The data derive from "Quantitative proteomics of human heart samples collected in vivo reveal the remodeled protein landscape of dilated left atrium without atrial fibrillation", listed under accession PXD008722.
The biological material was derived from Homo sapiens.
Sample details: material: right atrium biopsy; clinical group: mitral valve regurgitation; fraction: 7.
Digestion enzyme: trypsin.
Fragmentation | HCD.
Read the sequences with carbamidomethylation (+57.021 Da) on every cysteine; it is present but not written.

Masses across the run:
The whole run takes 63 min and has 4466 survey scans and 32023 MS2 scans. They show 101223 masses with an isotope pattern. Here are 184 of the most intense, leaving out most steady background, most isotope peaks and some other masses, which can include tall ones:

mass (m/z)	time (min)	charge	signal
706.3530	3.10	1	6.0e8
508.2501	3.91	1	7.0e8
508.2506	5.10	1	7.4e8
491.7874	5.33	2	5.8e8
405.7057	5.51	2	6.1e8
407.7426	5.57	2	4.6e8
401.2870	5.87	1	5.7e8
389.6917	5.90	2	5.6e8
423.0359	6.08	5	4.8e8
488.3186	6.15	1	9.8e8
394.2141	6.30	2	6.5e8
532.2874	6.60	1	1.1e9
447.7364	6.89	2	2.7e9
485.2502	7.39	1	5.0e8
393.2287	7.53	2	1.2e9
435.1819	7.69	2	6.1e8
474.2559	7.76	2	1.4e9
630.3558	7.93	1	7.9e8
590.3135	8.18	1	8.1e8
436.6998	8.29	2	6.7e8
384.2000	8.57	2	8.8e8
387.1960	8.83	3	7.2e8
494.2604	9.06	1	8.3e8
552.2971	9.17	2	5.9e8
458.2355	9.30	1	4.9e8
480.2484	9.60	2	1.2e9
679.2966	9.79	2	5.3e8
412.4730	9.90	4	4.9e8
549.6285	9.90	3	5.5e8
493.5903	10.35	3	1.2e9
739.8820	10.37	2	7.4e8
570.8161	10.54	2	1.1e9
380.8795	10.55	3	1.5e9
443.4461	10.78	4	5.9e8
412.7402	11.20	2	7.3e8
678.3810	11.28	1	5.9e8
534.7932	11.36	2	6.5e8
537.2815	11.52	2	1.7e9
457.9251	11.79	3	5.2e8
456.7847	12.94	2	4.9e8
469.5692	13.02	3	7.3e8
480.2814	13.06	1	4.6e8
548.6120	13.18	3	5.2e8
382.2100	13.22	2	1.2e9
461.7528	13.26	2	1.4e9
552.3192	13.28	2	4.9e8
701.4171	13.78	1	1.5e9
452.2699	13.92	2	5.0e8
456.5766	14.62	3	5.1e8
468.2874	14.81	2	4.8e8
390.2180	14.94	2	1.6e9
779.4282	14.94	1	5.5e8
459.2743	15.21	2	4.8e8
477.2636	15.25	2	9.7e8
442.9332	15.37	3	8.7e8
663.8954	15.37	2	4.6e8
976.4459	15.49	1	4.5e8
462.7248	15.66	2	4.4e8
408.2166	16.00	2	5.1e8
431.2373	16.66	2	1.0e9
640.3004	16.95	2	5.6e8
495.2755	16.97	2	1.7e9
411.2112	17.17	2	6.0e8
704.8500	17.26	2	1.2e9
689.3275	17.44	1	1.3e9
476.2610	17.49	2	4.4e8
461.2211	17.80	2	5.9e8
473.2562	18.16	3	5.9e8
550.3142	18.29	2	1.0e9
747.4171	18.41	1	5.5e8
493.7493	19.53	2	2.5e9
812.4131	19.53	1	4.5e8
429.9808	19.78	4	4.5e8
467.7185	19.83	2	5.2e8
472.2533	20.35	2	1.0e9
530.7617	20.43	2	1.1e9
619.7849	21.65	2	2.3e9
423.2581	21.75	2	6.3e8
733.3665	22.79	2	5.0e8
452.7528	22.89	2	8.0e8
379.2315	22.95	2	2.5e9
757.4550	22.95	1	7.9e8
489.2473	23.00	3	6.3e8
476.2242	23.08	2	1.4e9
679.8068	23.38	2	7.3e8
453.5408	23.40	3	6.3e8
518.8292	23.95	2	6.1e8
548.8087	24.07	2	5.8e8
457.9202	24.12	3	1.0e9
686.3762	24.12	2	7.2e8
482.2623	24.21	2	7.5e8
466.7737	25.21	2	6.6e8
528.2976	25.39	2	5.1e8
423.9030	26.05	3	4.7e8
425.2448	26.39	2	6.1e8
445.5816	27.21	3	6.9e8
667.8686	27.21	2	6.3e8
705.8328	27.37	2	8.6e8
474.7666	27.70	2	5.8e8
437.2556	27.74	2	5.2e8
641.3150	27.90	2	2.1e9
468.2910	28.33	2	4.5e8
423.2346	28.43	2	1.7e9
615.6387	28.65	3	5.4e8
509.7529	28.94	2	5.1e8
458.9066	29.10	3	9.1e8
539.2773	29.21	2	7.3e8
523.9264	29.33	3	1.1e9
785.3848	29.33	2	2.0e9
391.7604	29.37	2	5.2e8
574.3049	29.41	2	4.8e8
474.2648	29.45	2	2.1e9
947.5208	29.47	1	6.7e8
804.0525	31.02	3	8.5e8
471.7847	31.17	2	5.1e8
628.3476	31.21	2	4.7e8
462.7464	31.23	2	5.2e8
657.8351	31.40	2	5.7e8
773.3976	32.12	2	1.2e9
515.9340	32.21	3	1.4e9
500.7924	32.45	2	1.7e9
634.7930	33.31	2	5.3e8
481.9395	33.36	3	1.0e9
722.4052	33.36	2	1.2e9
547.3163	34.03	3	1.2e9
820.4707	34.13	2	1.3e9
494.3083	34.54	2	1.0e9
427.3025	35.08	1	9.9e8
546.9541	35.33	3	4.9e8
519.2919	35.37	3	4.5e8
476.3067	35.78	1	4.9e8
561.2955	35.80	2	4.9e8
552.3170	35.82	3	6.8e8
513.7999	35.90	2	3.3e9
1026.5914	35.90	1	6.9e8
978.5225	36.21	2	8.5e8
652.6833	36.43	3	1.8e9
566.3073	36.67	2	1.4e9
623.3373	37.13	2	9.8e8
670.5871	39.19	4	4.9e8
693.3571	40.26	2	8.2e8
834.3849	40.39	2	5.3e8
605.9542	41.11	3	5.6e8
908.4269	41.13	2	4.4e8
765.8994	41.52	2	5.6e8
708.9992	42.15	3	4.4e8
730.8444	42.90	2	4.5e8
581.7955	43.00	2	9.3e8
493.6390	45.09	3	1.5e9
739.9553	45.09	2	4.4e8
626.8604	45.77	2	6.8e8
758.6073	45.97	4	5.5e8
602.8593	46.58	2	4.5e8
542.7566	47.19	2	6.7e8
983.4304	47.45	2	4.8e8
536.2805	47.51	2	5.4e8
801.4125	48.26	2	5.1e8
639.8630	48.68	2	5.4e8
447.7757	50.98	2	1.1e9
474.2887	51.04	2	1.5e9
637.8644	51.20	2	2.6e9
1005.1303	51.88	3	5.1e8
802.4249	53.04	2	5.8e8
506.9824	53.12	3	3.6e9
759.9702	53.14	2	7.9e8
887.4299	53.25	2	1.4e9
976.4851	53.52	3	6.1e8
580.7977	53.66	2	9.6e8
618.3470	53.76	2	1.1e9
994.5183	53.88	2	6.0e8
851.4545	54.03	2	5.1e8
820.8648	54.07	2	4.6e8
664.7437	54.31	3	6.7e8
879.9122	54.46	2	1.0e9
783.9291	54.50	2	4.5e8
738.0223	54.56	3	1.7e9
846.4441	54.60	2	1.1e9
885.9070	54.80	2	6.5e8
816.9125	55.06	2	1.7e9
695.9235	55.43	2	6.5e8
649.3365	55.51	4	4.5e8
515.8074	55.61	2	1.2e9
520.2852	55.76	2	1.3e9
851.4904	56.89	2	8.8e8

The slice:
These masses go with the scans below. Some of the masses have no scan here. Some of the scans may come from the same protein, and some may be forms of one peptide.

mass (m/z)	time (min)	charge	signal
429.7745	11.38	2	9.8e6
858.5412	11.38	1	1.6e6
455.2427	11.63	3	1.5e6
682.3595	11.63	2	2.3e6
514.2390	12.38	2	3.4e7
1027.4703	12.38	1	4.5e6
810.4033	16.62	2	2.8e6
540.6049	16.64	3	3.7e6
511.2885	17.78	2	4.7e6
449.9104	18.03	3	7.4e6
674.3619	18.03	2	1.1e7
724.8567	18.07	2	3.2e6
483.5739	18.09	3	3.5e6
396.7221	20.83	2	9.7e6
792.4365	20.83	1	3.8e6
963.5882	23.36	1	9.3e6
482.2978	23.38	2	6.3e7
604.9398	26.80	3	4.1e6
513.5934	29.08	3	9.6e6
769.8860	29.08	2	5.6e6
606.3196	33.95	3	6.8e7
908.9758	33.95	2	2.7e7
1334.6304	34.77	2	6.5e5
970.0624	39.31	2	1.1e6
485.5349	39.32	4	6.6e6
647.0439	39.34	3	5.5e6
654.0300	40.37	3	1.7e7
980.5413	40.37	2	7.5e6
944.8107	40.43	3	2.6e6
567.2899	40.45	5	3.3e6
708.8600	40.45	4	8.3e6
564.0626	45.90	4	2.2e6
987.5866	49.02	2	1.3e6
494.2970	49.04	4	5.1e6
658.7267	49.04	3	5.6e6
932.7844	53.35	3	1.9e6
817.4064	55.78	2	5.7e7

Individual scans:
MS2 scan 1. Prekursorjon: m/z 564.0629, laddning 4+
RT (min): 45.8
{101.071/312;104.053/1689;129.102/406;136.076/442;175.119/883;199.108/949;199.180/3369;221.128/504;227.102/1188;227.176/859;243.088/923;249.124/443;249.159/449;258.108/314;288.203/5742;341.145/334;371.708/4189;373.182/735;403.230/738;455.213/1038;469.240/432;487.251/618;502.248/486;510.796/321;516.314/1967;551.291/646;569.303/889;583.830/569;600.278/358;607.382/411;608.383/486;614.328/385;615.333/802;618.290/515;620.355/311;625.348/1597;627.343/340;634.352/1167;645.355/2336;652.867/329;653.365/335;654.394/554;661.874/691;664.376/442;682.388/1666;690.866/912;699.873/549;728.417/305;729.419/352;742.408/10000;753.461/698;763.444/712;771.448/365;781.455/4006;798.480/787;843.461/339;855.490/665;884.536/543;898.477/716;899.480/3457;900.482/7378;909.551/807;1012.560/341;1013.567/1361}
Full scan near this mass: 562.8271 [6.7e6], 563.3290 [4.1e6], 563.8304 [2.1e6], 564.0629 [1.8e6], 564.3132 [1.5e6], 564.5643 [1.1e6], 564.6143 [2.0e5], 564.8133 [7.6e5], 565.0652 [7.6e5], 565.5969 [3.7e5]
Annotation: {"y6": 742.408, "y2": 288.203, "y6 2+": 371.708, "b7": 781.455, "y5": 645.355, "y4": 516.314, "imm M": 104.053, "b6": 682.388, "b11-H2O 2+": 625.348, "internal PE": 227.102, "b11 2+": 634.352, "internal PELD": 455.213, "internal PE-CO": 199.108, "b12-H2O 2+": 690.866, "b5": 569.303, "y1": 175.119, "b8": 909.551, "y3": 403.230, "b3": 373.182, "b7-H2O": 763.444, "a7": 753.461, "y7": 855.490, "b5-H2O": 551.291, "internal KEQT": 487.251, "b10 2+": 583.830, "a6": 654.394, "b12 2+": 699.873, "b6-H2O": 664.376, "y5-H2O": 627.343, "b9-H2O 2+": 510.796, "internal EQ": 258.108, "imm Q": 101.071}
Candidate sequences:
* ESRPVIVKEQTMLPELDLR [0.99]
From: Titin (TTN, Q8WZ42)

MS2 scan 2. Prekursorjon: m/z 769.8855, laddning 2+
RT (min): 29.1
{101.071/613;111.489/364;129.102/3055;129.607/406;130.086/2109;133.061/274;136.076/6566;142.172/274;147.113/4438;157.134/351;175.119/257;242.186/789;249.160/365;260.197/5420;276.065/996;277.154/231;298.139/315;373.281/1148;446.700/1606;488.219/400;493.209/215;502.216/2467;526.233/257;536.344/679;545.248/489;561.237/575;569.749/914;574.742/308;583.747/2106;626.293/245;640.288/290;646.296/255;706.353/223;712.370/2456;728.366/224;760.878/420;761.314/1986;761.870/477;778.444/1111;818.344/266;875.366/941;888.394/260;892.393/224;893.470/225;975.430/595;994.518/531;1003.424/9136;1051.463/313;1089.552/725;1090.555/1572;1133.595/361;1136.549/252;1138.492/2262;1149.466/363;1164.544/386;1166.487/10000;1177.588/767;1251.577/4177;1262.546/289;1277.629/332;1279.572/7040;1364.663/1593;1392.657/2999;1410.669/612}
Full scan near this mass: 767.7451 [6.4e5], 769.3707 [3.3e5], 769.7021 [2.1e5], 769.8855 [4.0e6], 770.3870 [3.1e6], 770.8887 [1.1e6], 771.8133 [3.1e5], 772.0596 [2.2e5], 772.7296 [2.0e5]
Annotation: {"b10": 1166.487, "b9": 1003.424, "b11": 1279.572, "imm Y": 136.076, "y2": 260.197, "y1": 147.113, "a11": 1251.577, "y1-H2O": 129.102, "b12": 1392.657, "b9 2+": 502.216, "y12 2+": 712.370, "a10": 1138.492, "y1-NH3": 130.086, "b10 2+": 583.747, "a12": 1364.663, "y3": 373.281, "y7": 778.444, "b2": 276.065, "b8": 875.366, "y2-H2O": 242.186, "y4": 536.344, "imm Q": 101.071, "a9": 975.430, "y9": 994.518, "b4": 545.248, "precursor-H2O 2+": 760.878, "internal YI-CO": 249.160, "b10-NH3": 1149.466, "y10-NH3": 1133.595, "b10-H2O 2+": 574.742, "b11 2+": 640.288, "b11-NH3": 1262.546, "b7": 818.344, "b5": 646.296, "internal YI": 277.154, "y8": 893.470, "b9-H2O 2+": 493.209}
Candidate sequences:
* DCIRTDGGQYILK [0.99]
From: Titin (TTN, Q8WZ42)

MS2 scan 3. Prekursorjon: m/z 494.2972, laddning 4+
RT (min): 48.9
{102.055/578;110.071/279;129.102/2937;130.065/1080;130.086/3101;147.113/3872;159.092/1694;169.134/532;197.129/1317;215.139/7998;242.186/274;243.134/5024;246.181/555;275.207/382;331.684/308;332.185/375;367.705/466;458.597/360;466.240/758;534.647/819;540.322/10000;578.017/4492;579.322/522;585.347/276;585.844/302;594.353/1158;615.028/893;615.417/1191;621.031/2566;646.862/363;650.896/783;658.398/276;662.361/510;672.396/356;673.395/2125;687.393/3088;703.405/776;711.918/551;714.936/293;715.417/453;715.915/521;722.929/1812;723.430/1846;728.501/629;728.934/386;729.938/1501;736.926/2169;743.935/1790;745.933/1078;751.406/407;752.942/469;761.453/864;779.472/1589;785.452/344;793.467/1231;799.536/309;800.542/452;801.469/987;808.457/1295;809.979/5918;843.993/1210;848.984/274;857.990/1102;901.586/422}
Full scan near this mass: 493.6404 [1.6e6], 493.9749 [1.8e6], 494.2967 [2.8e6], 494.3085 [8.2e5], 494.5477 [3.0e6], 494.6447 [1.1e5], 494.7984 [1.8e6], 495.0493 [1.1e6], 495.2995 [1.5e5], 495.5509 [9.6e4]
Annotation: {"y14 3+": 540.322, "a2": 215.139, "y14 2+": 809.979, "b2": 243.134, "y15 3+": 578.017, "y1": 147.113, "y1-NH3": 130.086, "y1-H2O": 129.102, "y16 3+": 621.031, "imm W": 159.092, "internal PV": 197.129, "y14-NH3 2+": 801.469, "y13 2+": 761.453, "y12-NH3 2+": 703.405, "imm E": 102.055, "y2": 246.181, "y12 2+": 711.918, "internal PV-CO": 169.134, "y13-NH3 2+": 752.942, "y11-NH3 2+": 646.862}
Candidate sequences:
* IEIPVIGRPRPNISWVK [0.90]
From: Titin (TTN, Q8WZ42)
Likely interfering peptide: HGATVLTALGGILKK/3 at m/z 493.64, with y2 275.207, b5 466.240, b6 579.322, y6 615.417, y7 728.501, b8 751.406, y8 799.536

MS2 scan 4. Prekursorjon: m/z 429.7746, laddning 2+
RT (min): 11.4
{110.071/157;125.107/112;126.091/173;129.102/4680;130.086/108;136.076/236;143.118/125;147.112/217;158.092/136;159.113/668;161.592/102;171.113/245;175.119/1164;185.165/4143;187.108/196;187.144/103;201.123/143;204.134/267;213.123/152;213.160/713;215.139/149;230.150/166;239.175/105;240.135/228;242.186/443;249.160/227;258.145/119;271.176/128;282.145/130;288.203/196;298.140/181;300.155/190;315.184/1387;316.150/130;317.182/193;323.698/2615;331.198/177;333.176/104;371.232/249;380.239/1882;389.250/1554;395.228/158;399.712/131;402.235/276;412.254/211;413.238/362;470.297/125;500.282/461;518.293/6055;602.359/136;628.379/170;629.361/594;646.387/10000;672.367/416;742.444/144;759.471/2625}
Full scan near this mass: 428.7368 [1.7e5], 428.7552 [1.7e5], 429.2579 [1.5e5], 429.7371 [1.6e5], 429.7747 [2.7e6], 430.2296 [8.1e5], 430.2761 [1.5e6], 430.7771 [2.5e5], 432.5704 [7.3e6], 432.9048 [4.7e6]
Annotation: {"y5": 646.387, "y4": 518.293, "a2": 185.165, "y6": 759.471, "y5 2+": 323.698, "y6 2+": 380.239, "y3": 389.250, "y5-NH3 2+": 315.184, "y1": 175.119, "b2": 213.160, "y5-NH3": 629.361, "y4-H2O": 500.282, "internal LK": 242.186, "y6-H2O 2+": 371.232, "internal KE-H2O": 240.135, "y2": 288.203, "y5-H2O": 628.379, "internal KE-CO": 230.150, "internal TI": 215.139, "y6-NH3": 742.444, "y1-NH3": 158.092, "y2-NH3": 271.176, "b4": 470.297, "internal KE": 258.145, "internal TI-CO": 187.144}
Candidate sequences:
* VLKETIR [0.95]
From: Titin (TTN, Q8WZ42) (or a close relative)

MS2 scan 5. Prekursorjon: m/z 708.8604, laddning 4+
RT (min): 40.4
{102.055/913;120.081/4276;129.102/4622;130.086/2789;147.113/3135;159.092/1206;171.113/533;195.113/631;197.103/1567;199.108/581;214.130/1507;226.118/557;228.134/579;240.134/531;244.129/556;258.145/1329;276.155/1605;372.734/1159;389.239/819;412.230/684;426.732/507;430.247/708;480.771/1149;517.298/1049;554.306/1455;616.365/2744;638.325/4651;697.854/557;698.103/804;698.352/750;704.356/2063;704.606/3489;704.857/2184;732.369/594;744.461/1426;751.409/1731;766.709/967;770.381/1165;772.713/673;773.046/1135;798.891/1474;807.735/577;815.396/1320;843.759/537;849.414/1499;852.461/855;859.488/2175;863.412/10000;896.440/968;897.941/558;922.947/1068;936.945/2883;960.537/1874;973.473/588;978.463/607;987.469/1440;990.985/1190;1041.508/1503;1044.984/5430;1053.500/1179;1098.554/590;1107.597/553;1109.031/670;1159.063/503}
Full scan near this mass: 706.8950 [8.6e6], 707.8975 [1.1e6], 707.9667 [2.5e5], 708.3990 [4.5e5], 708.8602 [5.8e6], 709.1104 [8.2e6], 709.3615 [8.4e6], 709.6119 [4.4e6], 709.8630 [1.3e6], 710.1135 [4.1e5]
Annotation: {"b15 2+": 863.412, "b18 2+": 1044.984, "b6": 638.325, "y1-H2O": 129.102, "imm F": 120.081, "precursor-NH3 4+": 704.606, "y1": 147.113, "b16 2+": 936.945, "y1-NH3": 130.086, "y5": 616.365, "precursor-NH3 4+ iso1": 704.857, "y7": 859.488, "precursor-H2O 4+": 704.356, "y8": 960.537, "b7": 751.409, "y2": 276.155, "b2-NH3": 197.103, "b2": 214.130, "y17 2+": 1041.508, "b14 2+": 798.891, "y9 2+": 554.306, "b17 2+": 987.469, "y6": 744.461, "y2-H2O": 258.145, "b21 3+": 815.396, "imm W": 159.092, "y16 2+": 990.985, "b13 2+": 770.381, "y6 2+": 372.734, "y8 2+": 480.771, "b20 3+ iso1": 773.046, "y4": 517.298, "imm E": 102.055, "b8": 852.461, "y3": 389.239, "y7 2+": 430.247, "b4": 412.230, "b20 3+": 772.713, "b19 2+": 1109.031, "b17-H2O 2+": 978.463, "y18 3+": 732.369, "internal PT": 199.108, "internal VQ": 228.134, "y20 3+": 807.735, "y15 2+": 897.941, "internal DK": 244.129, "y9": 1107.597, "internal PT-CO": 171.113, "b8 2+": 426.732}
Candidate sequences:
* GRPTPEITWSREEGEFTDKVQIEK [0.99]
From: Titin (TTN, Q8WZ42)

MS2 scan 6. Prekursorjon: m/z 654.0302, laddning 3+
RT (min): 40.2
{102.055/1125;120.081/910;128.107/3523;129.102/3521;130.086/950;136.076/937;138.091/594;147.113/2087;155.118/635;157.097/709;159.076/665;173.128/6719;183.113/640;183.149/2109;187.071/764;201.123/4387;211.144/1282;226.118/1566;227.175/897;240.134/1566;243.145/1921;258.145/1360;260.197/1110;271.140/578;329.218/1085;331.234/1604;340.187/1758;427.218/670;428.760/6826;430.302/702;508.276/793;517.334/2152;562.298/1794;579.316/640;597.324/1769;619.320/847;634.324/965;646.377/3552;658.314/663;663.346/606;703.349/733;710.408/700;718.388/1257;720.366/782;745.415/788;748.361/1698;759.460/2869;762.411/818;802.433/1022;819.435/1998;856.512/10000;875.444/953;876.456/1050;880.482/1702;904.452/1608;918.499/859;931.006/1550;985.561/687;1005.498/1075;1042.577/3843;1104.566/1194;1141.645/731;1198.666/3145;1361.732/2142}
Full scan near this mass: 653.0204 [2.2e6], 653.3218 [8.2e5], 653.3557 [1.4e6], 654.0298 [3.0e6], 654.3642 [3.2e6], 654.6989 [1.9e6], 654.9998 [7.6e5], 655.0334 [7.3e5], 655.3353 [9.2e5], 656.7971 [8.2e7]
Annotation: {"y8": 856.512, "y8 2+": 428.760, "a2": 173.128, "b2": 201.123, "y10": 1042.577, "y6": 646.377, "y1-H2O": 129.102, "y12": 1198.666, "y7": 759.460, "y5": 517.334, "y13": 1361.732, "internal PL-CO": 183.149, "y1": 147.113, "b8": 819.435, "internal NK": 243.145, "internal PLESVA": 597.324, "internal EPL": 340.187, "y17 2+": 880.482, "y3": 331.234, "b3-H2O": 240.134, "y18 2+": 931.006, "b3": 258.145, "internal PL": 211.144, "b11": 1104.566, "imm E": 102.055, "y2": 260.197, "y15 2+": 802.433, "y1-NH3": 130.086, "imm Y": 136.076, "b9": 918.499, "b7": 762.411, "y14 2+": 745.415, "internal GE": 187.071, "y11": 1141.645, "internal GV": 157.097, "y4": 430.302, "y9": 985.561, "internal PLES": 427.218, "internal TG": 159.076, "b2-H2O": 183.113, "internal GVN": 271.140}
Candidate sequences:
* VTGVNKYGVGEPLESVAIK [0.99]
From: Titin (TTN, Q8WZ42)

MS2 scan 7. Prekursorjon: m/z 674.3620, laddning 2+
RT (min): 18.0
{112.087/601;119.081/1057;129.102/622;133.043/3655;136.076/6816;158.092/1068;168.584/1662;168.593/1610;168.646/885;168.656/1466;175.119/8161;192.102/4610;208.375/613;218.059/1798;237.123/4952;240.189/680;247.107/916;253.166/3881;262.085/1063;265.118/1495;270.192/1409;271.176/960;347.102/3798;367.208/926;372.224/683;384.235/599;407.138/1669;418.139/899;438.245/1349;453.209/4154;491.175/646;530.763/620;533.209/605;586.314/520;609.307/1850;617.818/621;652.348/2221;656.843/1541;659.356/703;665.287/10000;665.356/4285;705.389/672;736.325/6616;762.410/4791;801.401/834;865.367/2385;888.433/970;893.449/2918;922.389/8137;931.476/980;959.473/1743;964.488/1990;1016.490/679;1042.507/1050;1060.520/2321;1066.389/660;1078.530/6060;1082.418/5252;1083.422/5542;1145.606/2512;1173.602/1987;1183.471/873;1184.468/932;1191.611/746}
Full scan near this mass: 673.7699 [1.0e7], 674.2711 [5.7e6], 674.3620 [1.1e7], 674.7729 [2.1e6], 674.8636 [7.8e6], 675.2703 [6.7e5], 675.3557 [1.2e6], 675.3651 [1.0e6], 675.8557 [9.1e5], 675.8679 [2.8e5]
Annotation: {"y1": 175.119, "y11": 1078.530, "y8": 762.410, "precursor-H2O 2+": 665.356, "b2-NH3": 253.166, "y9": 893.449, "a12": 1145.606, "b11": 1060.520, "y10": 964.488, "b12": 1173.602, "y12-NH3 2+": 609.307, "b10": 959.473, "b2": 270.192, "b4-NH3": 438.245, "y1-NH3": 158.092, "b11-H2O": 1042.507, "a10": 931.476, "b9": 888.433, "y2-NH3": 271.176, "b3-NH3": 367.208, "b8": 801.401, "y3-NH3": 372.224, "y7": 705.389, "y12 2+": 617.818, "b11 2+": 530.763, "imm R-NH3": 112.087, "b3": 384.235, "b5": 586.314}
Candidate sequences:
* LRNAMGSASATIR [0.99]
From: Titin (TTN, Q8WZ42)
Likely interfering peptide: YTCGEAPDYDR/2 at m/z 673.77, with b2 265.118, y3 453.209, y5 665.287, y6 736.325, y7 865.367, y8 922.389, y9 1082.418, y10 1183.471

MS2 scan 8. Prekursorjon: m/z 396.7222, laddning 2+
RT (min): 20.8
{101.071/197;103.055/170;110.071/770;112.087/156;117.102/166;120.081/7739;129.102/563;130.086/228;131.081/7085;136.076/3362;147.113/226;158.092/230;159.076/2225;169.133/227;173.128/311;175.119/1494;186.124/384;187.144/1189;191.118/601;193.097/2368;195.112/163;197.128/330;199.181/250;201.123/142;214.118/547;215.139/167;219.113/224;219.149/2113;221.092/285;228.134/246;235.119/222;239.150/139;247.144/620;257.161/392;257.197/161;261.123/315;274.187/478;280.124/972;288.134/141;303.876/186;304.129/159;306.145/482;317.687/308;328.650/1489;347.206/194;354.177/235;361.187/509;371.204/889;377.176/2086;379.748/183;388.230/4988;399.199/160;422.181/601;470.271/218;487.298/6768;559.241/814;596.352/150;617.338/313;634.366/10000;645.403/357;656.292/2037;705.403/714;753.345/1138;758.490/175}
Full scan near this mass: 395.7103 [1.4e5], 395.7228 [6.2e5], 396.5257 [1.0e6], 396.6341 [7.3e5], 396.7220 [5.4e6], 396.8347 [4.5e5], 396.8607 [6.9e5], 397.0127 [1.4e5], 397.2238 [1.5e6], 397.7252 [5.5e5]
Annotation: {"y5": 634.366, "imm F": 120.081, "a2": 131.081, "y4": 487.298, "y3": 388.230, "b2": 159.076, "internal FV-CO": 219.149, "y1": 175.119, "y3-NH3": 371.204, "y6": 705.403, "internal FV": 247.144, "internal AF-CO": 191.118, "internal VN": 214.118, "internal FVN": 361.187, "b3": 306.145, "y2": 274.187, "y2-NH3": 257.161, "internal VN-CO": 186.124, "y5-NH3": 617.338, "y5 2+": 317.687, "y1-NH3": 158.092, "internal AF": 219.113, "y4-NH3": 470.271, "imm R-NH3": 112.087, "b3-H2O": 288.134}
Candidate sequences:
* SAFVNVR [0.99]
From: Titin (TTN, Q8WZ42)

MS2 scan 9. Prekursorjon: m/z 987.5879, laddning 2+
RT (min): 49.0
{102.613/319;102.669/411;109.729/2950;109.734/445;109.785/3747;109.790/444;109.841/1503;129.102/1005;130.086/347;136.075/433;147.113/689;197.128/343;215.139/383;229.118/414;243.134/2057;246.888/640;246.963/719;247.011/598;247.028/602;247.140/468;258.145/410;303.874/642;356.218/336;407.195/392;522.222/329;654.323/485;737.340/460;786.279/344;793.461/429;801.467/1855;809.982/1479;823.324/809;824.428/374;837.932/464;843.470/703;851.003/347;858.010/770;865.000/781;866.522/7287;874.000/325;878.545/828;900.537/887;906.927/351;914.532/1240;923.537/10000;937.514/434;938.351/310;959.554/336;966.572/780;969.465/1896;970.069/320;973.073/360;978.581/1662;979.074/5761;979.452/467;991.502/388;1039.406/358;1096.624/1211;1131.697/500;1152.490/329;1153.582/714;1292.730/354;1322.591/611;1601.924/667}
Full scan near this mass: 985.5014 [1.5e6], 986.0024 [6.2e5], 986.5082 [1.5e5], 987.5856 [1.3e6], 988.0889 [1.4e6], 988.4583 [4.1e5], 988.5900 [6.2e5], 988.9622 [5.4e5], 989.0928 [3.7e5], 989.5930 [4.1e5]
Same neutral mass as scan 3, in a different charge state and at about the same time. The peaks in common include scan 3's b2, y1 and y14 2+.
Annotation: {"y15 2+": 866.522, "precursor-NH3 2+": 979.074, "b2": 243.134, "y14-NH3 2+": 801.467, "precursor-H2O 2+": 978.581, "y14 2+": 809.982, "b16 2+": 914.532, "y9": 1096.624, "y1-H2O": 129.102, "b8": 878.545, "b15 2+": 865.000, "y15-NH3 2+": 858.010, "y7": 843.470, "y1": 147.113, "y14-NH3": 1601.924, "b10": 1131.697, "a2": 215.139, "y11-NH3": 1292.730, "y1-NH3": 130.086, "internal PV": 197.128, "b3": 356.218}
Candidate sequences:
* IEIPVIGRPRPNISWVK [0.90]
From: Titin (TTN, Q8WZ42)

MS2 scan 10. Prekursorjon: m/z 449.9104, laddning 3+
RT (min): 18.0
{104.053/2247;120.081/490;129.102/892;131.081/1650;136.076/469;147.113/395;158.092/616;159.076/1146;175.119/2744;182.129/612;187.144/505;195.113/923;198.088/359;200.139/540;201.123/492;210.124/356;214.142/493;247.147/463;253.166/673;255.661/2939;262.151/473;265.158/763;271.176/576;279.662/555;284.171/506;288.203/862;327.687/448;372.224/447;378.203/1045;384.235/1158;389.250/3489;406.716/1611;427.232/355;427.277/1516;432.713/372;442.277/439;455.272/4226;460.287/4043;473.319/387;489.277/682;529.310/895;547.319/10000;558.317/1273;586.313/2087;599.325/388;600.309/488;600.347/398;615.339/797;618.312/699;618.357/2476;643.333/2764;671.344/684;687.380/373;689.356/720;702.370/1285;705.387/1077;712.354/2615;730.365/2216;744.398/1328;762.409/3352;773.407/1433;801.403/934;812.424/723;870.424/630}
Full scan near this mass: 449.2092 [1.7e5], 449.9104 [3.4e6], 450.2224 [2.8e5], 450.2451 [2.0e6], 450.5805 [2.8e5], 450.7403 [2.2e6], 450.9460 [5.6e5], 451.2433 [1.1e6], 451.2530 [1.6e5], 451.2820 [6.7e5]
Same neutral mass as scan 7, in a different charge state and at about the same time. Recurring here: scan 7's b3, b5, b8, y1, y7 and y8.
Annotation: {"y5": 547.319, "b4": 455.272, "y4": 460.287, "y3": 389.250, "y8": 762.409, "b6": 643.333, "y1": 175.119, "b7-H2O": 712.354, "y6": 618.357, "imm M": 104.053, "b7": 730.365, "b5": 586.313, "internal SA-CO": 131.081, "a4": 427.277, "a8": 773.407, "y8-H2O": 744.398, "a7": 702.370, "a5": 558.317, "b3": 384.235, "internal SA": 159.076, "y7": 705.387, "b8": 801.403, "y5-H2O": 529.310, "y2": 288.203, "a6": 615.339, "y5-H2O 2+": 265.158, "b2-NH3": 253.166, "b9-H2O": 870.424, "y1-NH3": 158.092, "y2-NH3": 271.176, "y3-NH3": 372.224, "y4-H2O": 442.277, "y6-H2O": 600.347, "y7-H2O": 687.380}
Candidate sequences:
* LRNAMGSASATIR [0.99]
From: Titin (TTN, Q8WZ42)

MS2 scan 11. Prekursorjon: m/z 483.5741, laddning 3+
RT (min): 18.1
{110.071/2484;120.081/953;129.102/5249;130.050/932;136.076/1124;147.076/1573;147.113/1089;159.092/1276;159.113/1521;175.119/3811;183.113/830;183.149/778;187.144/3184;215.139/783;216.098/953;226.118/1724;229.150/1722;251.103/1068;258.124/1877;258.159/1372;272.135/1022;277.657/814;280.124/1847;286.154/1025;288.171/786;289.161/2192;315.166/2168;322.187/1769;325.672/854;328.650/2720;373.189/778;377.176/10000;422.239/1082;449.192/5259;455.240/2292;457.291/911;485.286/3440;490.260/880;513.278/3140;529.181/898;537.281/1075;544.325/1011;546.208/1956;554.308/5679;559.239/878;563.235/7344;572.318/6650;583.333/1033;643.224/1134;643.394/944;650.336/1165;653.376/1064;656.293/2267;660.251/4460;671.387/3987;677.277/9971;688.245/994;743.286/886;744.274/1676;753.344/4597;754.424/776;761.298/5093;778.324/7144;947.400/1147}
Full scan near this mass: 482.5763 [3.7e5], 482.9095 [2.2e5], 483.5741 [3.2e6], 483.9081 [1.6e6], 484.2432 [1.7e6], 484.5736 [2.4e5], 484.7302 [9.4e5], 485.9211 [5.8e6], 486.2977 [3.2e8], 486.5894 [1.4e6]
Annotation: {"y5": 677.277, "y4": 563.235, "y6": 778.324, "b5": 572.318, "b5-H2O": 554.308, "y3": 449.192, "y6-NH3": 761.298, "y5-NH3": 660.251, "b6": 671.387, "y1": 175.119, "b4": 485.286, "y2": 289.161, "internal VTN": 315.166, "y4-NH3": 546.208, "internal AW": 258.124, "internal WV-CO": 258.159, "imm W": 159.092, "y8-NH3": 947.400, "b6-H2O": 653.376, "internal WV": 286.154, "y2-NH3": 272.135, "a5": 544.325, "internal TN": 216.098, "a6": 643.394, "a4": 457.291, "b2-NH3": 183.113, "b5-H2O 2+": 277.657, "internal WVS": 373.189, "b7-H2O": 754.424}
Candidate sequences:
* KAWVSVTNNCNR [0.99]
From: Titin (TTN, Q8WZ42)

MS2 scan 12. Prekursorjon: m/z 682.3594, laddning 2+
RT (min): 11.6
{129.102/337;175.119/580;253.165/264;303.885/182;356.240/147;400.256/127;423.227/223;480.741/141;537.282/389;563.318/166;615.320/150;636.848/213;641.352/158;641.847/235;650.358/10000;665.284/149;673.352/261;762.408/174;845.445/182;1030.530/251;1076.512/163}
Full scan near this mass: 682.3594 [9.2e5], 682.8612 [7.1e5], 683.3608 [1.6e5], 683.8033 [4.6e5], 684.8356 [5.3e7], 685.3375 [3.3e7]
Compared with scan 7, the neutral mass is about 15.99 Da heavier. The peaks in common include that scan's y1 and y8. Moved by the same mass: scan 7's b11 to 1076.512.
Annotation: {"precursor-CH4SO 2+": 650.358, "y1": 175.119, "b2-NH3": 253.165, "precursor-H2O 2+": 673.352, "y11-CH4SO": 1030.530, "y9-CH4SO": 845.445, "y8": 762.408, "b11": 1076.512, "a3": 356.240}
Candidate sequences:
* LRNAM[Oxidation]GSASATIR [0.90]
From: Titin (TTN, Q8WZ42)

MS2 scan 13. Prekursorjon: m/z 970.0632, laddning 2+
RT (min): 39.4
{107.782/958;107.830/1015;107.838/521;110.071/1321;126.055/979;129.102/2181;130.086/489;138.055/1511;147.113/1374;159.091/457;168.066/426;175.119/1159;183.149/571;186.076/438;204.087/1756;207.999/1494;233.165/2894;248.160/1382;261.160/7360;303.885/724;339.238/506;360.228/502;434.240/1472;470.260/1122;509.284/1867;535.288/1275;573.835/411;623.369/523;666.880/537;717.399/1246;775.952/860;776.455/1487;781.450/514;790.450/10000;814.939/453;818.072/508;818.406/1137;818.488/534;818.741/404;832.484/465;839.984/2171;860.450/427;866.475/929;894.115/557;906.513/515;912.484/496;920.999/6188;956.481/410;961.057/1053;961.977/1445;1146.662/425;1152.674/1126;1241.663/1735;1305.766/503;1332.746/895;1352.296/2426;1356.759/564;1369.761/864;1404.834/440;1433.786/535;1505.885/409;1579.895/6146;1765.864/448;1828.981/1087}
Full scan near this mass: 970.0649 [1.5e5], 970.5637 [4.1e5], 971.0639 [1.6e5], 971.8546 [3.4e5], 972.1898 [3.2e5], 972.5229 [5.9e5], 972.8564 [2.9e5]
Annotation: {"y14 2+": 790.450, "b2": 261.160, "y14": 1579.895, "a2": 233.165, "y1-H2O": 129.102, "y15 2+": 839.984, "y11": 1241.663, "y3": 434.240, "y2": 248.160, "y1": 147.113, "y4": 535.288, "precursor-H2O 2+": 961.057, "y12": 1369.761, "y14-H2O 2+": 781.450, "internal PIK": 339.238, "b12": 1305.766, "b3": 360.228, "y1-NH3": 130.086, "imm W": 159.091, "b13": 1404.834, "y7": 860.450, "b14": 1505.885}
Candidate sequences:
* IFVPIKGRPAPEVTWTK [0.99]
From: Titin (TTN, Q8WZ42)

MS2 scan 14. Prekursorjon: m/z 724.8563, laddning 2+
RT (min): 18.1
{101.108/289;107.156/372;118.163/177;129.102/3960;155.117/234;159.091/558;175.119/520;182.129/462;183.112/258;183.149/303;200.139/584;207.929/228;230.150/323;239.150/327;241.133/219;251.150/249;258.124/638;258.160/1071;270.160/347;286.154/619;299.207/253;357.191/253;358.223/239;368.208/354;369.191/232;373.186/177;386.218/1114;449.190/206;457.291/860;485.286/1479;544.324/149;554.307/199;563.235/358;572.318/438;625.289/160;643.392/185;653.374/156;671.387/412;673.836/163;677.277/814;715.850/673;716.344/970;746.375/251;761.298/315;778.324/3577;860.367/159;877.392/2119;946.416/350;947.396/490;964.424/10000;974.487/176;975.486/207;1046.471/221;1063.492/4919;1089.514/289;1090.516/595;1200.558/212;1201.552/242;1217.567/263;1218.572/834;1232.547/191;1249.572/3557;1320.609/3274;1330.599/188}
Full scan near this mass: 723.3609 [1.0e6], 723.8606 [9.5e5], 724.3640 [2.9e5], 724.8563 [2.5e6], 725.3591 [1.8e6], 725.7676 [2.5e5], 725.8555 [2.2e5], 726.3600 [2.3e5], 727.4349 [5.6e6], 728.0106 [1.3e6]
Same neutral mass as scan 11, in a different charge state and at about the same time. Shared peaks include scan 11's b4, b5, b6, y1, y3, y4, y5 and y6.
Annotation: {"y8": 964.424, "y9": 1063.492, "y6": 778.324, "y10": 1249.572, "y11": 1320.609, "y7": 877.392, "b4": 485.286, "b3": 386.218, "internal WV-CO": 258.160, "precursor-NH3 2+": 716.344, "a4": 457.291, "y5": 677.277, "precursor-H2O 2+": 715.850, "internal AW": 258.124, "internal WV": 286.154, "b2": 200.139, "imm W": 159.091, "y1": 175.119, "y8-NH3": 947.396, "b2-H2O": 182.129, "b5": 572.318, "b6": 671.387, "y4": 563.235, "b3-H2O": 368.208, "y8-H2O": 946.416, "y6-NH3": 761.298, "a1": 101.108, "b2-NH3": 183.112, "internal AWV": 357.191, "a3": 358.223, "b3-NH3": 369.191, "y9-NH3": 1046.471, "y3": 449.190, "b5-H2O": 554.307, "y10-NH3": 1232.547, "a6": 643.392, "internal WVS": 373.186, "y10 2+": 625.289, "y7-NH3": 860.367, "b6-H2O": 653.374, "a5": 544.324}
Candidate sequences:
* KAWVSVTNNCNR [0.99]
From: Titin (TTN, Q8WZ42)

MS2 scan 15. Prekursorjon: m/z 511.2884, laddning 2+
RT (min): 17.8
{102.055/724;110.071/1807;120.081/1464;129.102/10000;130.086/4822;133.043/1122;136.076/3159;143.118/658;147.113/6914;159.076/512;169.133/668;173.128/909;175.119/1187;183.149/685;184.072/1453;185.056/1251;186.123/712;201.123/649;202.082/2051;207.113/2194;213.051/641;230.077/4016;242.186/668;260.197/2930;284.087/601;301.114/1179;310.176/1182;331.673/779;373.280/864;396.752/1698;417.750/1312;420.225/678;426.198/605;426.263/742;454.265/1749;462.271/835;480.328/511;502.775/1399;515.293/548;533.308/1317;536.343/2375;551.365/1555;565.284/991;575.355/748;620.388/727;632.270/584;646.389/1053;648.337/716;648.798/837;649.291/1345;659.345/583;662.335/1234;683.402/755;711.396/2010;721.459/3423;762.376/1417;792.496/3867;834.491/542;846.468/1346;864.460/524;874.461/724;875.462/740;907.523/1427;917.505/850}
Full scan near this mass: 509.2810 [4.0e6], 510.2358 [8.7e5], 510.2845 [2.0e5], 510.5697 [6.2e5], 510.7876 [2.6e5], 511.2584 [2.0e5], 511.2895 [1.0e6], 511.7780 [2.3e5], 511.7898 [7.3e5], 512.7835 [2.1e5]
Annotation: {"y1-H2O": 129.102, "y1": 147.113, "y1-NH3": 130.086, "b2": 230.077, "y7": 792.496, "y6": 721.459, "imm Y": 136.076, "y2": 260.197, "y4": 536.343, "a2": 202.082, "y8 2+": 454.265, "y7 2+": 396.752, "y8": 907.523, "b7": 762.376, "precursor-NH3 2+": 502.775, "b6": 649.291, "b3": 301.114, "y3": 373.280, "internal GKYI": 462.271, "b8": 875.462, "internal GK": 186.123, "internal AGKY": 420.225, "y2-H2O": 242.186, "b2-NH3": 213.051, "b3-NH3": 284.087, "b6-NH3": 632.270}
Candidate sequences:
* NDAGKYILK [0.99]
From: Titin (TTN, Q8WZ42)

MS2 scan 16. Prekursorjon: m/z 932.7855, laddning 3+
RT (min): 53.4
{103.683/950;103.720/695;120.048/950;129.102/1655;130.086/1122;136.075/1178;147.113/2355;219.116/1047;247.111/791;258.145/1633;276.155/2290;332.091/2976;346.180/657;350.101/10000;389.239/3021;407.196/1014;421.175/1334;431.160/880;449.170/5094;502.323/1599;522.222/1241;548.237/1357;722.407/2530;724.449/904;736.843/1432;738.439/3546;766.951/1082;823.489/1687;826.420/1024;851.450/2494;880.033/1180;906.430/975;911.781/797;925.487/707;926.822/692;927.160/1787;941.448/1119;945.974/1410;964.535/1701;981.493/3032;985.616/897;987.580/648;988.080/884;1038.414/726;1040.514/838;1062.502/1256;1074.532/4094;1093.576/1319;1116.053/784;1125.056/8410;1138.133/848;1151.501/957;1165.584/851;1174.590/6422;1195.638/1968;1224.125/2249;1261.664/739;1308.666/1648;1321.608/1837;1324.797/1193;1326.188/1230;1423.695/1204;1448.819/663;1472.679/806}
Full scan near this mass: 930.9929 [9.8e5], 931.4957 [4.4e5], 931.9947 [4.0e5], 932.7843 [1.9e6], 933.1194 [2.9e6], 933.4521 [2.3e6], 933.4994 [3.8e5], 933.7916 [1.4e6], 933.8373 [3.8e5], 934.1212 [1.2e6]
Annotation: {"b3": 350.101, "y20 2+": 1125.056, "y21 2+": 1174.590, "b4": 449.170, "y19 2+": 1074.532, "y18 2+": 981.493, "y3": 389.239, "b3-H2O": 332.091, "y6": 722.407, "y7": 851.450, "y1": 147.113, "y2": 276.155, "y22 2+": 1224.125, "y8": 964.535, "y1-H2O": 129.102, "y12": 1308.666, "y2-H2O": 258.145, "y4": 502.323, "y17 2+": 945.974, "b5": 548.237, "a4": 421.175, "y9": 1093.576, "b9": 1062.502, "y13": 1423.695, "imm Y": 136.075, "y1-NH3": 130.086, "internal M[Oxidation]V-CO": 219.116, "b4-H2O": 431.160, "y21-H2O 2+": 1165.584, "internal M[Oxidation]V": 247.111, "y20-H2O 2+": 1116.053, "internal M[Oxidation]VV": 346.180}
Candidate sequences:
* DSM[Oxidation]VVTWARPVDDGGTEIEGYILEK [0.99]
From: Titin (TTN, Q8WZ42)

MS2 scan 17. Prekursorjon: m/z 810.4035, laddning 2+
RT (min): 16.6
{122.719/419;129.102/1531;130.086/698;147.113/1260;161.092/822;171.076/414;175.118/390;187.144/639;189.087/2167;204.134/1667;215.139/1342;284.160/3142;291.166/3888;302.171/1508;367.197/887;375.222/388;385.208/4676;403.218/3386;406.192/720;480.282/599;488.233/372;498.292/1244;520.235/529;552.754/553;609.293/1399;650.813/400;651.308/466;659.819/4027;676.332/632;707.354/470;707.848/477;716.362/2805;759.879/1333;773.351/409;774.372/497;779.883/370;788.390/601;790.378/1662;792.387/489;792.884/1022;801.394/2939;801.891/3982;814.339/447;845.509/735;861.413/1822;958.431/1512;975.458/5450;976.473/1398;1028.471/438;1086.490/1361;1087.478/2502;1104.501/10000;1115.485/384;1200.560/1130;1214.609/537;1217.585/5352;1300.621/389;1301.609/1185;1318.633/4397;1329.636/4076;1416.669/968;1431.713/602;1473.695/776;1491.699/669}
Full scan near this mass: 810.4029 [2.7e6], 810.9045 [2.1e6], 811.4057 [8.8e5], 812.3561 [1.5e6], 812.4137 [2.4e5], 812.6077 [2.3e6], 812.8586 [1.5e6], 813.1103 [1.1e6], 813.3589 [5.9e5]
Annotation: {"y10": 1104.501, "y9": 975.458, "y11": 1217.585, "b4-H2O": 385.208, "y12": 1318.633, "b12": 1329.636, "y12 2+": 659.819, "precursor-NH3 2+": 801.891, "y3": 291.166, "b4": 403.218, "b3-H2O": 284.160, "precursor-H2O 2+": 801.394, "y13 2+": 716.362, "y10-NH3": 1087.478, "b2": 189.087, "y8": 861.413, "y2": 204.134, "y7": 790.378, "y1-H2O": 129.102, "y9-NH3": 958.431, "b3": 302.171, "y11 2+": 609.293, "y10-H2O": 1086.490, "internal LT": 215.139, "y14 2+": 759.879, "y1": 147.113, "b5-H2O": 498.292, "y12-NH3": 1301.609, "y11-NH3": 1200.560, "b13": 1416.669, "a2": 161.092, "b14": 1473.695, "y4": 406.192, "y1-NH3": 130.086, "internal LT-CO": 187.144, "y6": 676.332, "y13": 1431.713, "y10 2+": 552.754, "b11": 1214.609, "y5": 520.235, "y13-NH3 2+": 707.848, "y13-H2O 2+": 707.354, "y12-NH3 2+": 651.308, "b2-H2O": 171.076, "y7-NH3": 773.351, "y12-H2O 2+": 650.813, "y12-H2O": 1300.621, "a4": 375.222, "y9 2+": 488.233}
Candidate sequences:
* TSLTIENANRNDSGK [0.99]
From: Titin (TTN, Q8WZ42)

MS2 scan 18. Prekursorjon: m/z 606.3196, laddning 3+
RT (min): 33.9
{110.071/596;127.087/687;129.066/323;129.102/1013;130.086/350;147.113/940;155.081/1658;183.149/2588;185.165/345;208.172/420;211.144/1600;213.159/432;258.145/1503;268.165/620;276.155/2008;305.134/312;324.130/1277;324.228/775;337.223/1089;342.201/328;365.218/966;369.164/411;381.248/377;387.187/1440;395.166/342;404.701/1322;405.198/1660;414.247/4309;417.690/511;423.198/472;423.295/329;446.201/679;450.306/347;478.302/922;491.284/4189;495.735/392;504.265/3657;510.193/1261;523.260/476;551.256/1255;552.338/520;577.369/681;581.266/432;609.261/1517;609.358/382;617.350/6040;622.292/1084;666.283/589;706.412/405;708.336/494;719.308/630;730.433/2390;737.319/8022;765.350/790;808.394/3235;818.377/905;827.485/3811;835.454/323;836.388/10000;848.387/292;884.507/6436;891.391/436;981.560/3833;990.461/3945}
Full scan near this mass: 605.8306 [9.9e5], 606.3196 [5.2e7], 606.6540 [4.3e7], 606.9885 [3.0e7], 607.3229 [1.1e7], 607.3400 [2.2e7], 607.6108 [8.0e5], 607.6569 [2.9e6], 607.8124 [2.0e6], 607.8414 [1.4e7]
Annotation: {"b9": 836.388, "b8": 737.319, "y8": 884.507, "y5": 617.350, "y7 2+": 414.247, "y9 2+": 491.284, "b11": 990.461, "y9": 981.560, "y7": 827.485, "y4": 504.265, "a9": 808.394, "internal PI-CO": 183.149, "y6": 730.433, "y2": 276.155, "y3": 405.198, "internal PG": 155.081, "internal PI": 211.144, "y2-H2O": 258.145, "y3-H2O": 387.187, "internal GEH": 324.130, "b6": 551.256, "b7": 622.292, "y1-H2O": 129.102, "internal PGPI": 365.218, "y1": 147.113, "internal PGPII": 478.302, "b9-H2O": 818.377, "internal PII": 324.228, "internal PG-CO": 127.087, "internal PGPIIV": 577.369, "b8-H2O": 719.308, "internal GPI": 268.165, "imm H": 110.071, "internal PIIVE": 552.338, "a6": 523.260, "internal VGEH": 423.198, "internal IV": 213.159, "b8 2+": 369.164, "b11 2+": 495.735, "internal GPII": 381.248, "y1-NH3": 130.086, "internal IV-CO": 185.165, "internal GEHA": 395.166, "internal PIIV": 423.295, "internal IVE": 342.201, "b2": 129.066}
Candidate sequences:
* AGVGEHADVPGPIIVEEK [0.99]
From: Titin (TTN, Q8WZ42)

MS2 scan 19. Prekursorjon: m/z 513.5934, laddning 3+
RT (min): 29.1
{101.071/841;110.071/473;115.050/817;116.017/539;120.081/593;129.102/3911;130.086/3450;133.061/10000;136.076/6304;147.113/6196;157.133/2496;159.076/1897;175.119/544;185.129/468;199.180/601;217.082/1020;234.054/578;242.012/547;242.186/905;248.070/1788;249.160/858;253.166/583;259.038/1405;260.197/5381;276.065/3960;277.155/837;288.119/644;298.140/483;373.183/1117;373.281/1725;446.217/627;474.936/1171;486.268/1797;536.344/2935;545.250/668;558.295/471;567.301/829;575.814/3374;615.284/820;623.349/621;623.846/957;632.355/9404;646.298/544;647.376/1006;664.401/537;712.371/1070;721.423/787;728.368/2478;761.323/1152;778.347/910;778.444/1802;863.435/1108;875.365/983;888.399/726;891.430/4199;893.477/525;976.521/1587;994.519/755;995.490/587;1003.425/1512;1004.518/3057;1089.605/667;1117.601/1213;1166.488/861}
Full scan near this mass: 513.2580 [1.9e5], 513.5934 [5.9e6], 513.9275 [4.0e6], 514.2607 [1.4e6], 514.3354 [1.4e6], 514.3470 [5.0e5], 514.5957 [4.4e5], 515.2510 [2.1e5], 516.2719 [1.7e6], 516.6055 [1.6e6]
The same neutral mass as scan 2, in a different charge state and at about the same time. Recurring here: that scan's y1, y2, y3, y4, y7, y8, y9 and y12 2+.
Annotation: {"y11 2+": 632.355, "imm Y": 136.076, "y1": 147.113, "y2": 260.197, "b2": 276.065, "y1-H2O": 129.102, "y1-NH3": 130.086, "y10 2+": 575.814, "y4": 536.344, "y7": 778.444, "internal IRTD": 486.268, "a2": 248.070, "y3": 373.281, "b9": 1003.425, "b6": 761.323, "internal RTD": 373.183, "y12 2+": 712.371, "internal TD": 217.082, "y5-NH3": 647.376, "b8": 875.365, "y11-NH3 2+": 623.846, "y2-H2O": 242.186, "b10": 1166.488, "internal YI-CO": 249.160, "imm Q": 101.071, "internal YI": 277.155, "y10-NH3 2+": 567.301, "internal GG": 115.050, "y6": 721.423, "y9": 994.519, "b4": 545.250, "y11-H2O 2+": 623.349, "b5": 646.298, "y5": 664.401, "y8": 893.477}
Candidate sequences:
* DCIRTDGGQYILK [0.99]
From: Titin (TTN, Q8WZ42)

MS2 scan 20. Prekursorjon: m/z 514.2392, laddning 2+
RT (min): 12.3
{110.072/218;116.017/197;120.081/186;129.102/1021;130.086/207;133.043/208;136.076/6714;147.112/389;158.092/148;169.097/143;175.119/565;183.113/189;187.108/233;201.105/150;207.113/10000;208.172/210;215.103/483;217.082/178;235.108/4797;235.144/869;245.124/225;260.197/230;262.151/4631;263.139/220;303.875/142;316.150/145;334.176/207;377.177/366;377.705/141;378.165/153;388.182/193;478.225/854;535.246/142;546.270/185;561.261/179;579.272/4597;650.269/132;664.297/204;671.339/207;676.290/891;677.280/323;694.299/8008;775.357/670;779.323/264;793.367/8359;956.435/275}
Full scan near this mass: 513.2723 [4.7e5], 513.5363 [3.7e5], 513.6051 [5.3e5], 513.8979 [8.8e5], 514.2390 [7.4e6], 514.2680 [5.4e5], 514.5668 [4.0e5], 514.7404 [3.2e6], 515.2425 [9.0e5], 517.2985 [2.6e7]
Annotation: {"a2": 207.113, "y7": 793.367, "y6": 694.299, "imm Y": 136.076, "b2": 235.108, "y2": 262.151, "y5": 579.272, "y6-H2O": 676.290, "internal YV-CO": 235.144, "y4": 478.225, "y7-H2O": 775.357, "y1": 175.119, "internal VD": 215.103, "y3": 377.177, "y6-NH3": 677.280, "y8": 956.435, "internal VD-CO": 187.108, "y2-NH3": 245.124, "internal YV": 263.139, "b3": 334.176, "y7-H2O 2+": 388.182, "y5-H2O": 561.261, "internal DT": 217.082, "internal YVD": 378.165, "y1-NH3": 158.092, "internal VDT": 316.150}
Candidate sequences:
* AYVDTTDSR [0.99]
From: Titin (TTN, Q8WZ42)

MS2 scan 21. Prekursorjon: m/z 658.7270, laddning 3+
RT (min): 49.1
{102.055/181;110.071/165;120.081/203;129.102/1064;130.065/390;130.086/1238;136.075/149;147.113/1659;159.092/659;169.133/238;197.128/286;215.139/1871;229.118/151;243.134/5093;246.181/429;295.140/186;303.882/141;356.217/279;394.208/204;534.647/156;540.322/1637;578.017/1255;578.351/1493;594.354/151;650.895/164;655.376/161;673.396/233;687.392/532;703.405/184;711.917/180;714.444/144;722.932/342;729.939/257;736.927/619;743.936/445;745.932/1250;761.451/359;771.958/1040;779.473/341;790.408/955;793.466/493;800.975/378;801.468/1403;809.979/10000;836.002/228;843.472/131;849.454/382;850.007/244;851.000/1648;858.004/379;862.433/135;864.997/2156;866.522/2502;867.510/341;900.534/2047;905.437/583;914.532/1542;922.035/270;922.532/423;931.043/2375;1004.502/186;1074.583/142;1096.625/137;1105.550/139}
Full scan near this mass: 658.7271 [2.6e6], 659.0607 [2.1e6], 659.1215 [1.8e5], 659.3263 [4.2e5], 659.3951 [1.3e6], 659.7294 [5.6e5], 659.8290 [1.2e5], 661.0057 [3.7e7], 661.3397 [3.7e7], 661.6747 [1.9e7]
Same neutral mass as scan 3, at another charge and at about the same time. The peaks in common include that scan's b2, y1, y2, y12 2+, y13 2+, y14 2+, y14 3+ and y15 3+.
Annotation: {"y14 2+": 809.979, "b2": 243.134, "y15 2+": 866.522, "y16 2+": 931.043, "b15 2+": 864.997, "a2": 215.139, "y1": 147.113, "y14 3+": 540.322, "b16 2+": 914.532, "y15 3+ iso1": 578.351, "y14-NH3 2+": 801.468, "y15 3+": 578.017, "y1-NH3": 130.086, "y1-H2O": 129.102, "b14 2+": 771.958, "imm W": 159.092, "y2": 246.181, "y16-NH3 2+": 922.532, "y15-NH3 2+": 858.004, "y14-H2O 2+": 800.975, "y13 2+": 761.451, "internal PV": 197.128, "b3": 356.217, "y16-H2O 2+": 922.035, "internal PV-CO": 169.133, "y12-NH3 2+": 703.405, "imm E": 102.055, "y12 2+": 711.917, "y11 2+": 655.376, "y9": 1096.625, "y7": 843.472}
Candidate sequences:
* IEIPVIGRPRPNISWVK [0.99]
From: Titin (TTN, Q8WZ42)

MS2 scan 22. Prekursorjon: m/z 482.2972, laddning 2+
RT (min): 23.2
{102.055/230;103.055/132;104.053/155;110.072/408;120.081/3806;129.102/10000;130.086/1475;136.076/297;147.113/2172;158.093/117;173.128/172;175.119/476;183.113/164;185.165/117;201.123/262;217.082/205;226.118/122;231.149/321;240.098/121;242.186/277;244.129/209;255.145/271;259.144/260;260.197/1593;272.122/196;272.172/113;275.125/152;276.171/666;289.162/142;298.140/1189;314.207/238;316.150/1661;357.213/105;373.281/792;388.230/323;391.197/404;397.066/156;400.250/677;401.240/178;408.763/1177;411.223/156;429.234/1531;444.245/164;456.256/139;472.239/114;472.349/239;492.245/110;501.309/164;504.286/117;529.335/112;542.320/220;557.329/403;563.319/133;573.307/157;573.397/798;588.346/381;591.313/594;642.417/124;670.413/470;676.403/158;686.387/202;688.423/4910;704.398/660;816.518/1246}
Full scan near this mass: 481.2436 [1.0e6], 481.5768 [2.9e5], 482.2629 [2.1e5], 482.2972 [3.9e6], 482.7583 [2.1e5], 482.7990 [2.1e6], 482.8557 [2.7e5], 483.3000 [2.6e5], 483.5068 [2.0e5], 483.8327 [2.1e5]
Annotation: {"y1-H2O": 129.102, "y6": 688.423, "imm F": 120.081, "y1": 147.113, "internal DTV": 316.150, "y2": 260.197, "internal DTVI": 429.234, "y1-NH3": 130.086, "y7": 816.518, "internal DTV-H2O": 298.140, "y7 2+": 408.763, "y5": 573.397, "y3": 373.281, "y7-NH3 2+": 400.250, "b2": 276.171, "b6": 704.398, "b5": 591.313, "y6-H2O": 670.413, "b3": 391.197, "y2-H2O": 242.186, "internal TV": 201.123, "b2-NH3": 259.144, "y4": 472.349, "internal TVI": 314.207, "internal KD": 244.129, "internal DT": 217.082, "b6-H2O": 686.387, "internal TV-CO": 173.128, "internal TV-H2O": 183.113, "internal KDTV": 444.245, "a6": 676.403, "b5-H2O": 573.307, "a5": 563.319, "b4": 492.245}
Candidate sequences:
* FKDTVILK [0.99]
From: Titin (TTN, Q8WZ42)

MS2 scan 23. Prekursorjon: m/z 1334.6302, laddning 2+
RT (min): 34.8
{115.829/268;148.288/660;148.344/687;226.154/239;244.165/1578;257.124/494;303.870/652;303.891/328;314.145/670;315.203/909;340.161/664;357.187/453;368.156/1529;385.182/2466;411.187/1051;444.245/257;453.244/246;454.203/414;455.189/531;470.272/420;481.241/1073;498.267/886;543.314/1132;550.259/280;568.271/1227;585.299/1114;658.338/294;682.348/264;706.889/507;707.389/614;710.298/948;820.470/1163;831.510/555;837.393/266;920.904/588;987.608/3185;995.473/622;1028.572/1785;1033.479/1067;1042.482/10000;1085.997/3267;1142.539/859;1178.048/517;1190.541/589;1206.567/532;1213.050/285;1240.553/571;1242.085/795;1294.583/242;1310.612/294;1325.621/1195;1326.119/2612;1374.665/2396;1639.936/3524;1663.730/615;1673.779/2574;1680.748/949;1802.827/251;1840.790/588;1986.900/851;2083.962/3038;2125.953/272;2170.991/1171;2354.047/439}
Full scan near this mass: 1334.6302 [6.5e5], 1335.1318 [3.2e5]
Annotation: {"y19 2+": 1042.482, "y20 2+": 1085.997, "y19": 2083.962, "precursor-NH3 2+": 1326.119, "y15": 1673.779, "b5": 385.182, "y12": 1374.665, "y2": 244.165, "b5-NH3": 368.156, "b7-NH3": 568.271, "precursor-H2O 2+": 1325.621, "y20": 2170.991, "y5": 543.314, "b7": 585.299, "b6-NH3": 481.241, "y19-H2O 2+": 1033.479, "internal PPSE": 411.187, "y3": 315.203, "b6": 498.267, "y21 2+": 1142.539, "y18": 1986.900, "y24 2+": 1242.085, "b4": 314.145, "b11": 995.473, "y10": 1190.541, "y23 2+": 1206.567, "y22 2+": 1178.048, "b3": 257.124, "a5": 357.187, "b23": 2354.047, "a6": 470.272, "y6": 658.338, "b24 2+": 1213.050, "b21": 2125.953, "y15 2+": 837.393, "b8": 682.348, "y4": 444.245, "y16": 1802.827, "b14": 1294.583, "y2-H2O": 226.154}
Candidate sequences:
* NAAGAISPPSEPSDAITCRDDVEAPK [0.99]
From: Titin (TTN, Q8WZ42)

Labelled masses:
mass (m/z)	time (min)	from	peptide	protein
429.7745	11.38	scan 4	VLKETIR	TTN (or a close relative)
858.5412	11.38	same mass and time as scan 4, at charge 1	VLKETIR	TTN (or a close relative)
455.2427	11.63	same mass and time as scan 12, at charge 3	LRNAM[Oxidation]GSASATIR	TTN
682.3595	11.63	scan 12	LRNAM[Oxidation]GSASATIR	TTN
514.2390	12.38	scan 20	AYVDTTDSR	TTN
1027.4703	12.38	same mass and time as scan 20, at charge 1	AYVDTTDSR	TTN
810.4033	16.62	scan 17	TSLTIENANRNDSGK	TTN
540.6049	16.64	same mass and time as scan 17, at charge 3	TSLTIENANRNDSGK	TTN
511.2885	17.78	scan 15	NDAGKYILK	TTN
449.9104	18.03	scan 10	LRNAMGSASATIR	TTN
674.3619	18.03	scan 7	LRNAMGSASATIR	TTN
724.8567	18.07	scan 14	KAWVSVTNNCNR	TTN
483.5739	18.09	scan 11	KAWVSVTNNCNR	TTN
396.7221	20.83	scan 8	SAFVNVR	TTN
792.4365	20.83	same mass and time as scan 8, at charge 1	SAFVNVR	TTN
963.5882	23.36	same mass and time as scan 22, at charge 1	FKDTVILK	TTN
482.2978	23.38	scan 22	FKDTVILK	TTN
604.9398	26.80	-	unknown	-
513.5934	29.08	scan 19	DCIRTDGGQYILK	TTN
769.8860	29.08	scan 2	DCIRTDGGQYILK	TTN
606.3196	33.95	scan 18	AGVGEHADVPGPIIVEEK	TTN
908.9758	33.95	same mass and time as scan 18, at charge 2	AGVGEHADVPGPIIVEEK	TTN
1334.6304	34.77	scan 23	NAAGAISPPSEPSDAITCRDDVEAPK	TTN
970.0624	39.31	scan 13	IFVPIKGRPAPEVTWTK	TTN
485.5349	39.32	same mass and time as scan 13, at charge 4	IFVPIKGRPAPEVTWTK	TTN
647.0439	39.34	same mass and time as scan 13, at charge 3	IFVPIKGRPAPEVTWTK	TTN
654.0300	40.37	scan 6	VTGVNKYGVGEPLESVAIK	TTN
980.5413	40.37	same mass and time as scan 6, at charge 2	VTGVNKYGVGEPLESVAIK	TTN
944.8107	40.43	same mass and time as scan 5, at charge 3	GRPTPEITWSREEGEFTDKVQIEK	TTN
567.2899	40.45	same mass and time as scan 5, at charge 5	GRPTPEITWSREEGEFTDKVQIEK	TTN
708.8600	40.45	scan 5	GRPTPEITWSREEGEFTDKVQIEK	TTN
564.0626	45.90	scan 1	ESRPVIVKEQTMLPELDLR	TTN
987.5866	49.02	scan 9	IEIPVIGRPRPNISWVK	TTN
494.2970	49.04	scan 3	IEIPVIGRPRPNISWVK	TTN
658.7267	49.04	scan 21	IEIPVIGRPRPNISWVK	TTN
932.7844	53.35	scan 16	DSM[Oxidation]VVTWARPVDDGGTEIEGYILEK	TTN
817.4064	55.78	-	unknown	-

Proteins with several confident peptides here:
- Scans 1, 2, 3, 4, 5, 6, 7, 8, 9, 10, 11, 12, 13, 14, 15, 16, 17, 18, 19, 20, 21, 22 and 23: 17 peptides of Titin (TTN, Q8WZ42). These scans cover residues 21723-21739, 21977-21995, 22362-22387, 22394-22401, 22868-22874, 23846-23863, 24977-25000, 25015-25023, 25258-25274, 25697-25709, 25843-25867, 26884-26902, 27158-27181, 27249-27260, 27874-27886 and 28042-28048 of its 34350 residues. 1 of the peptides could also come from a close relative.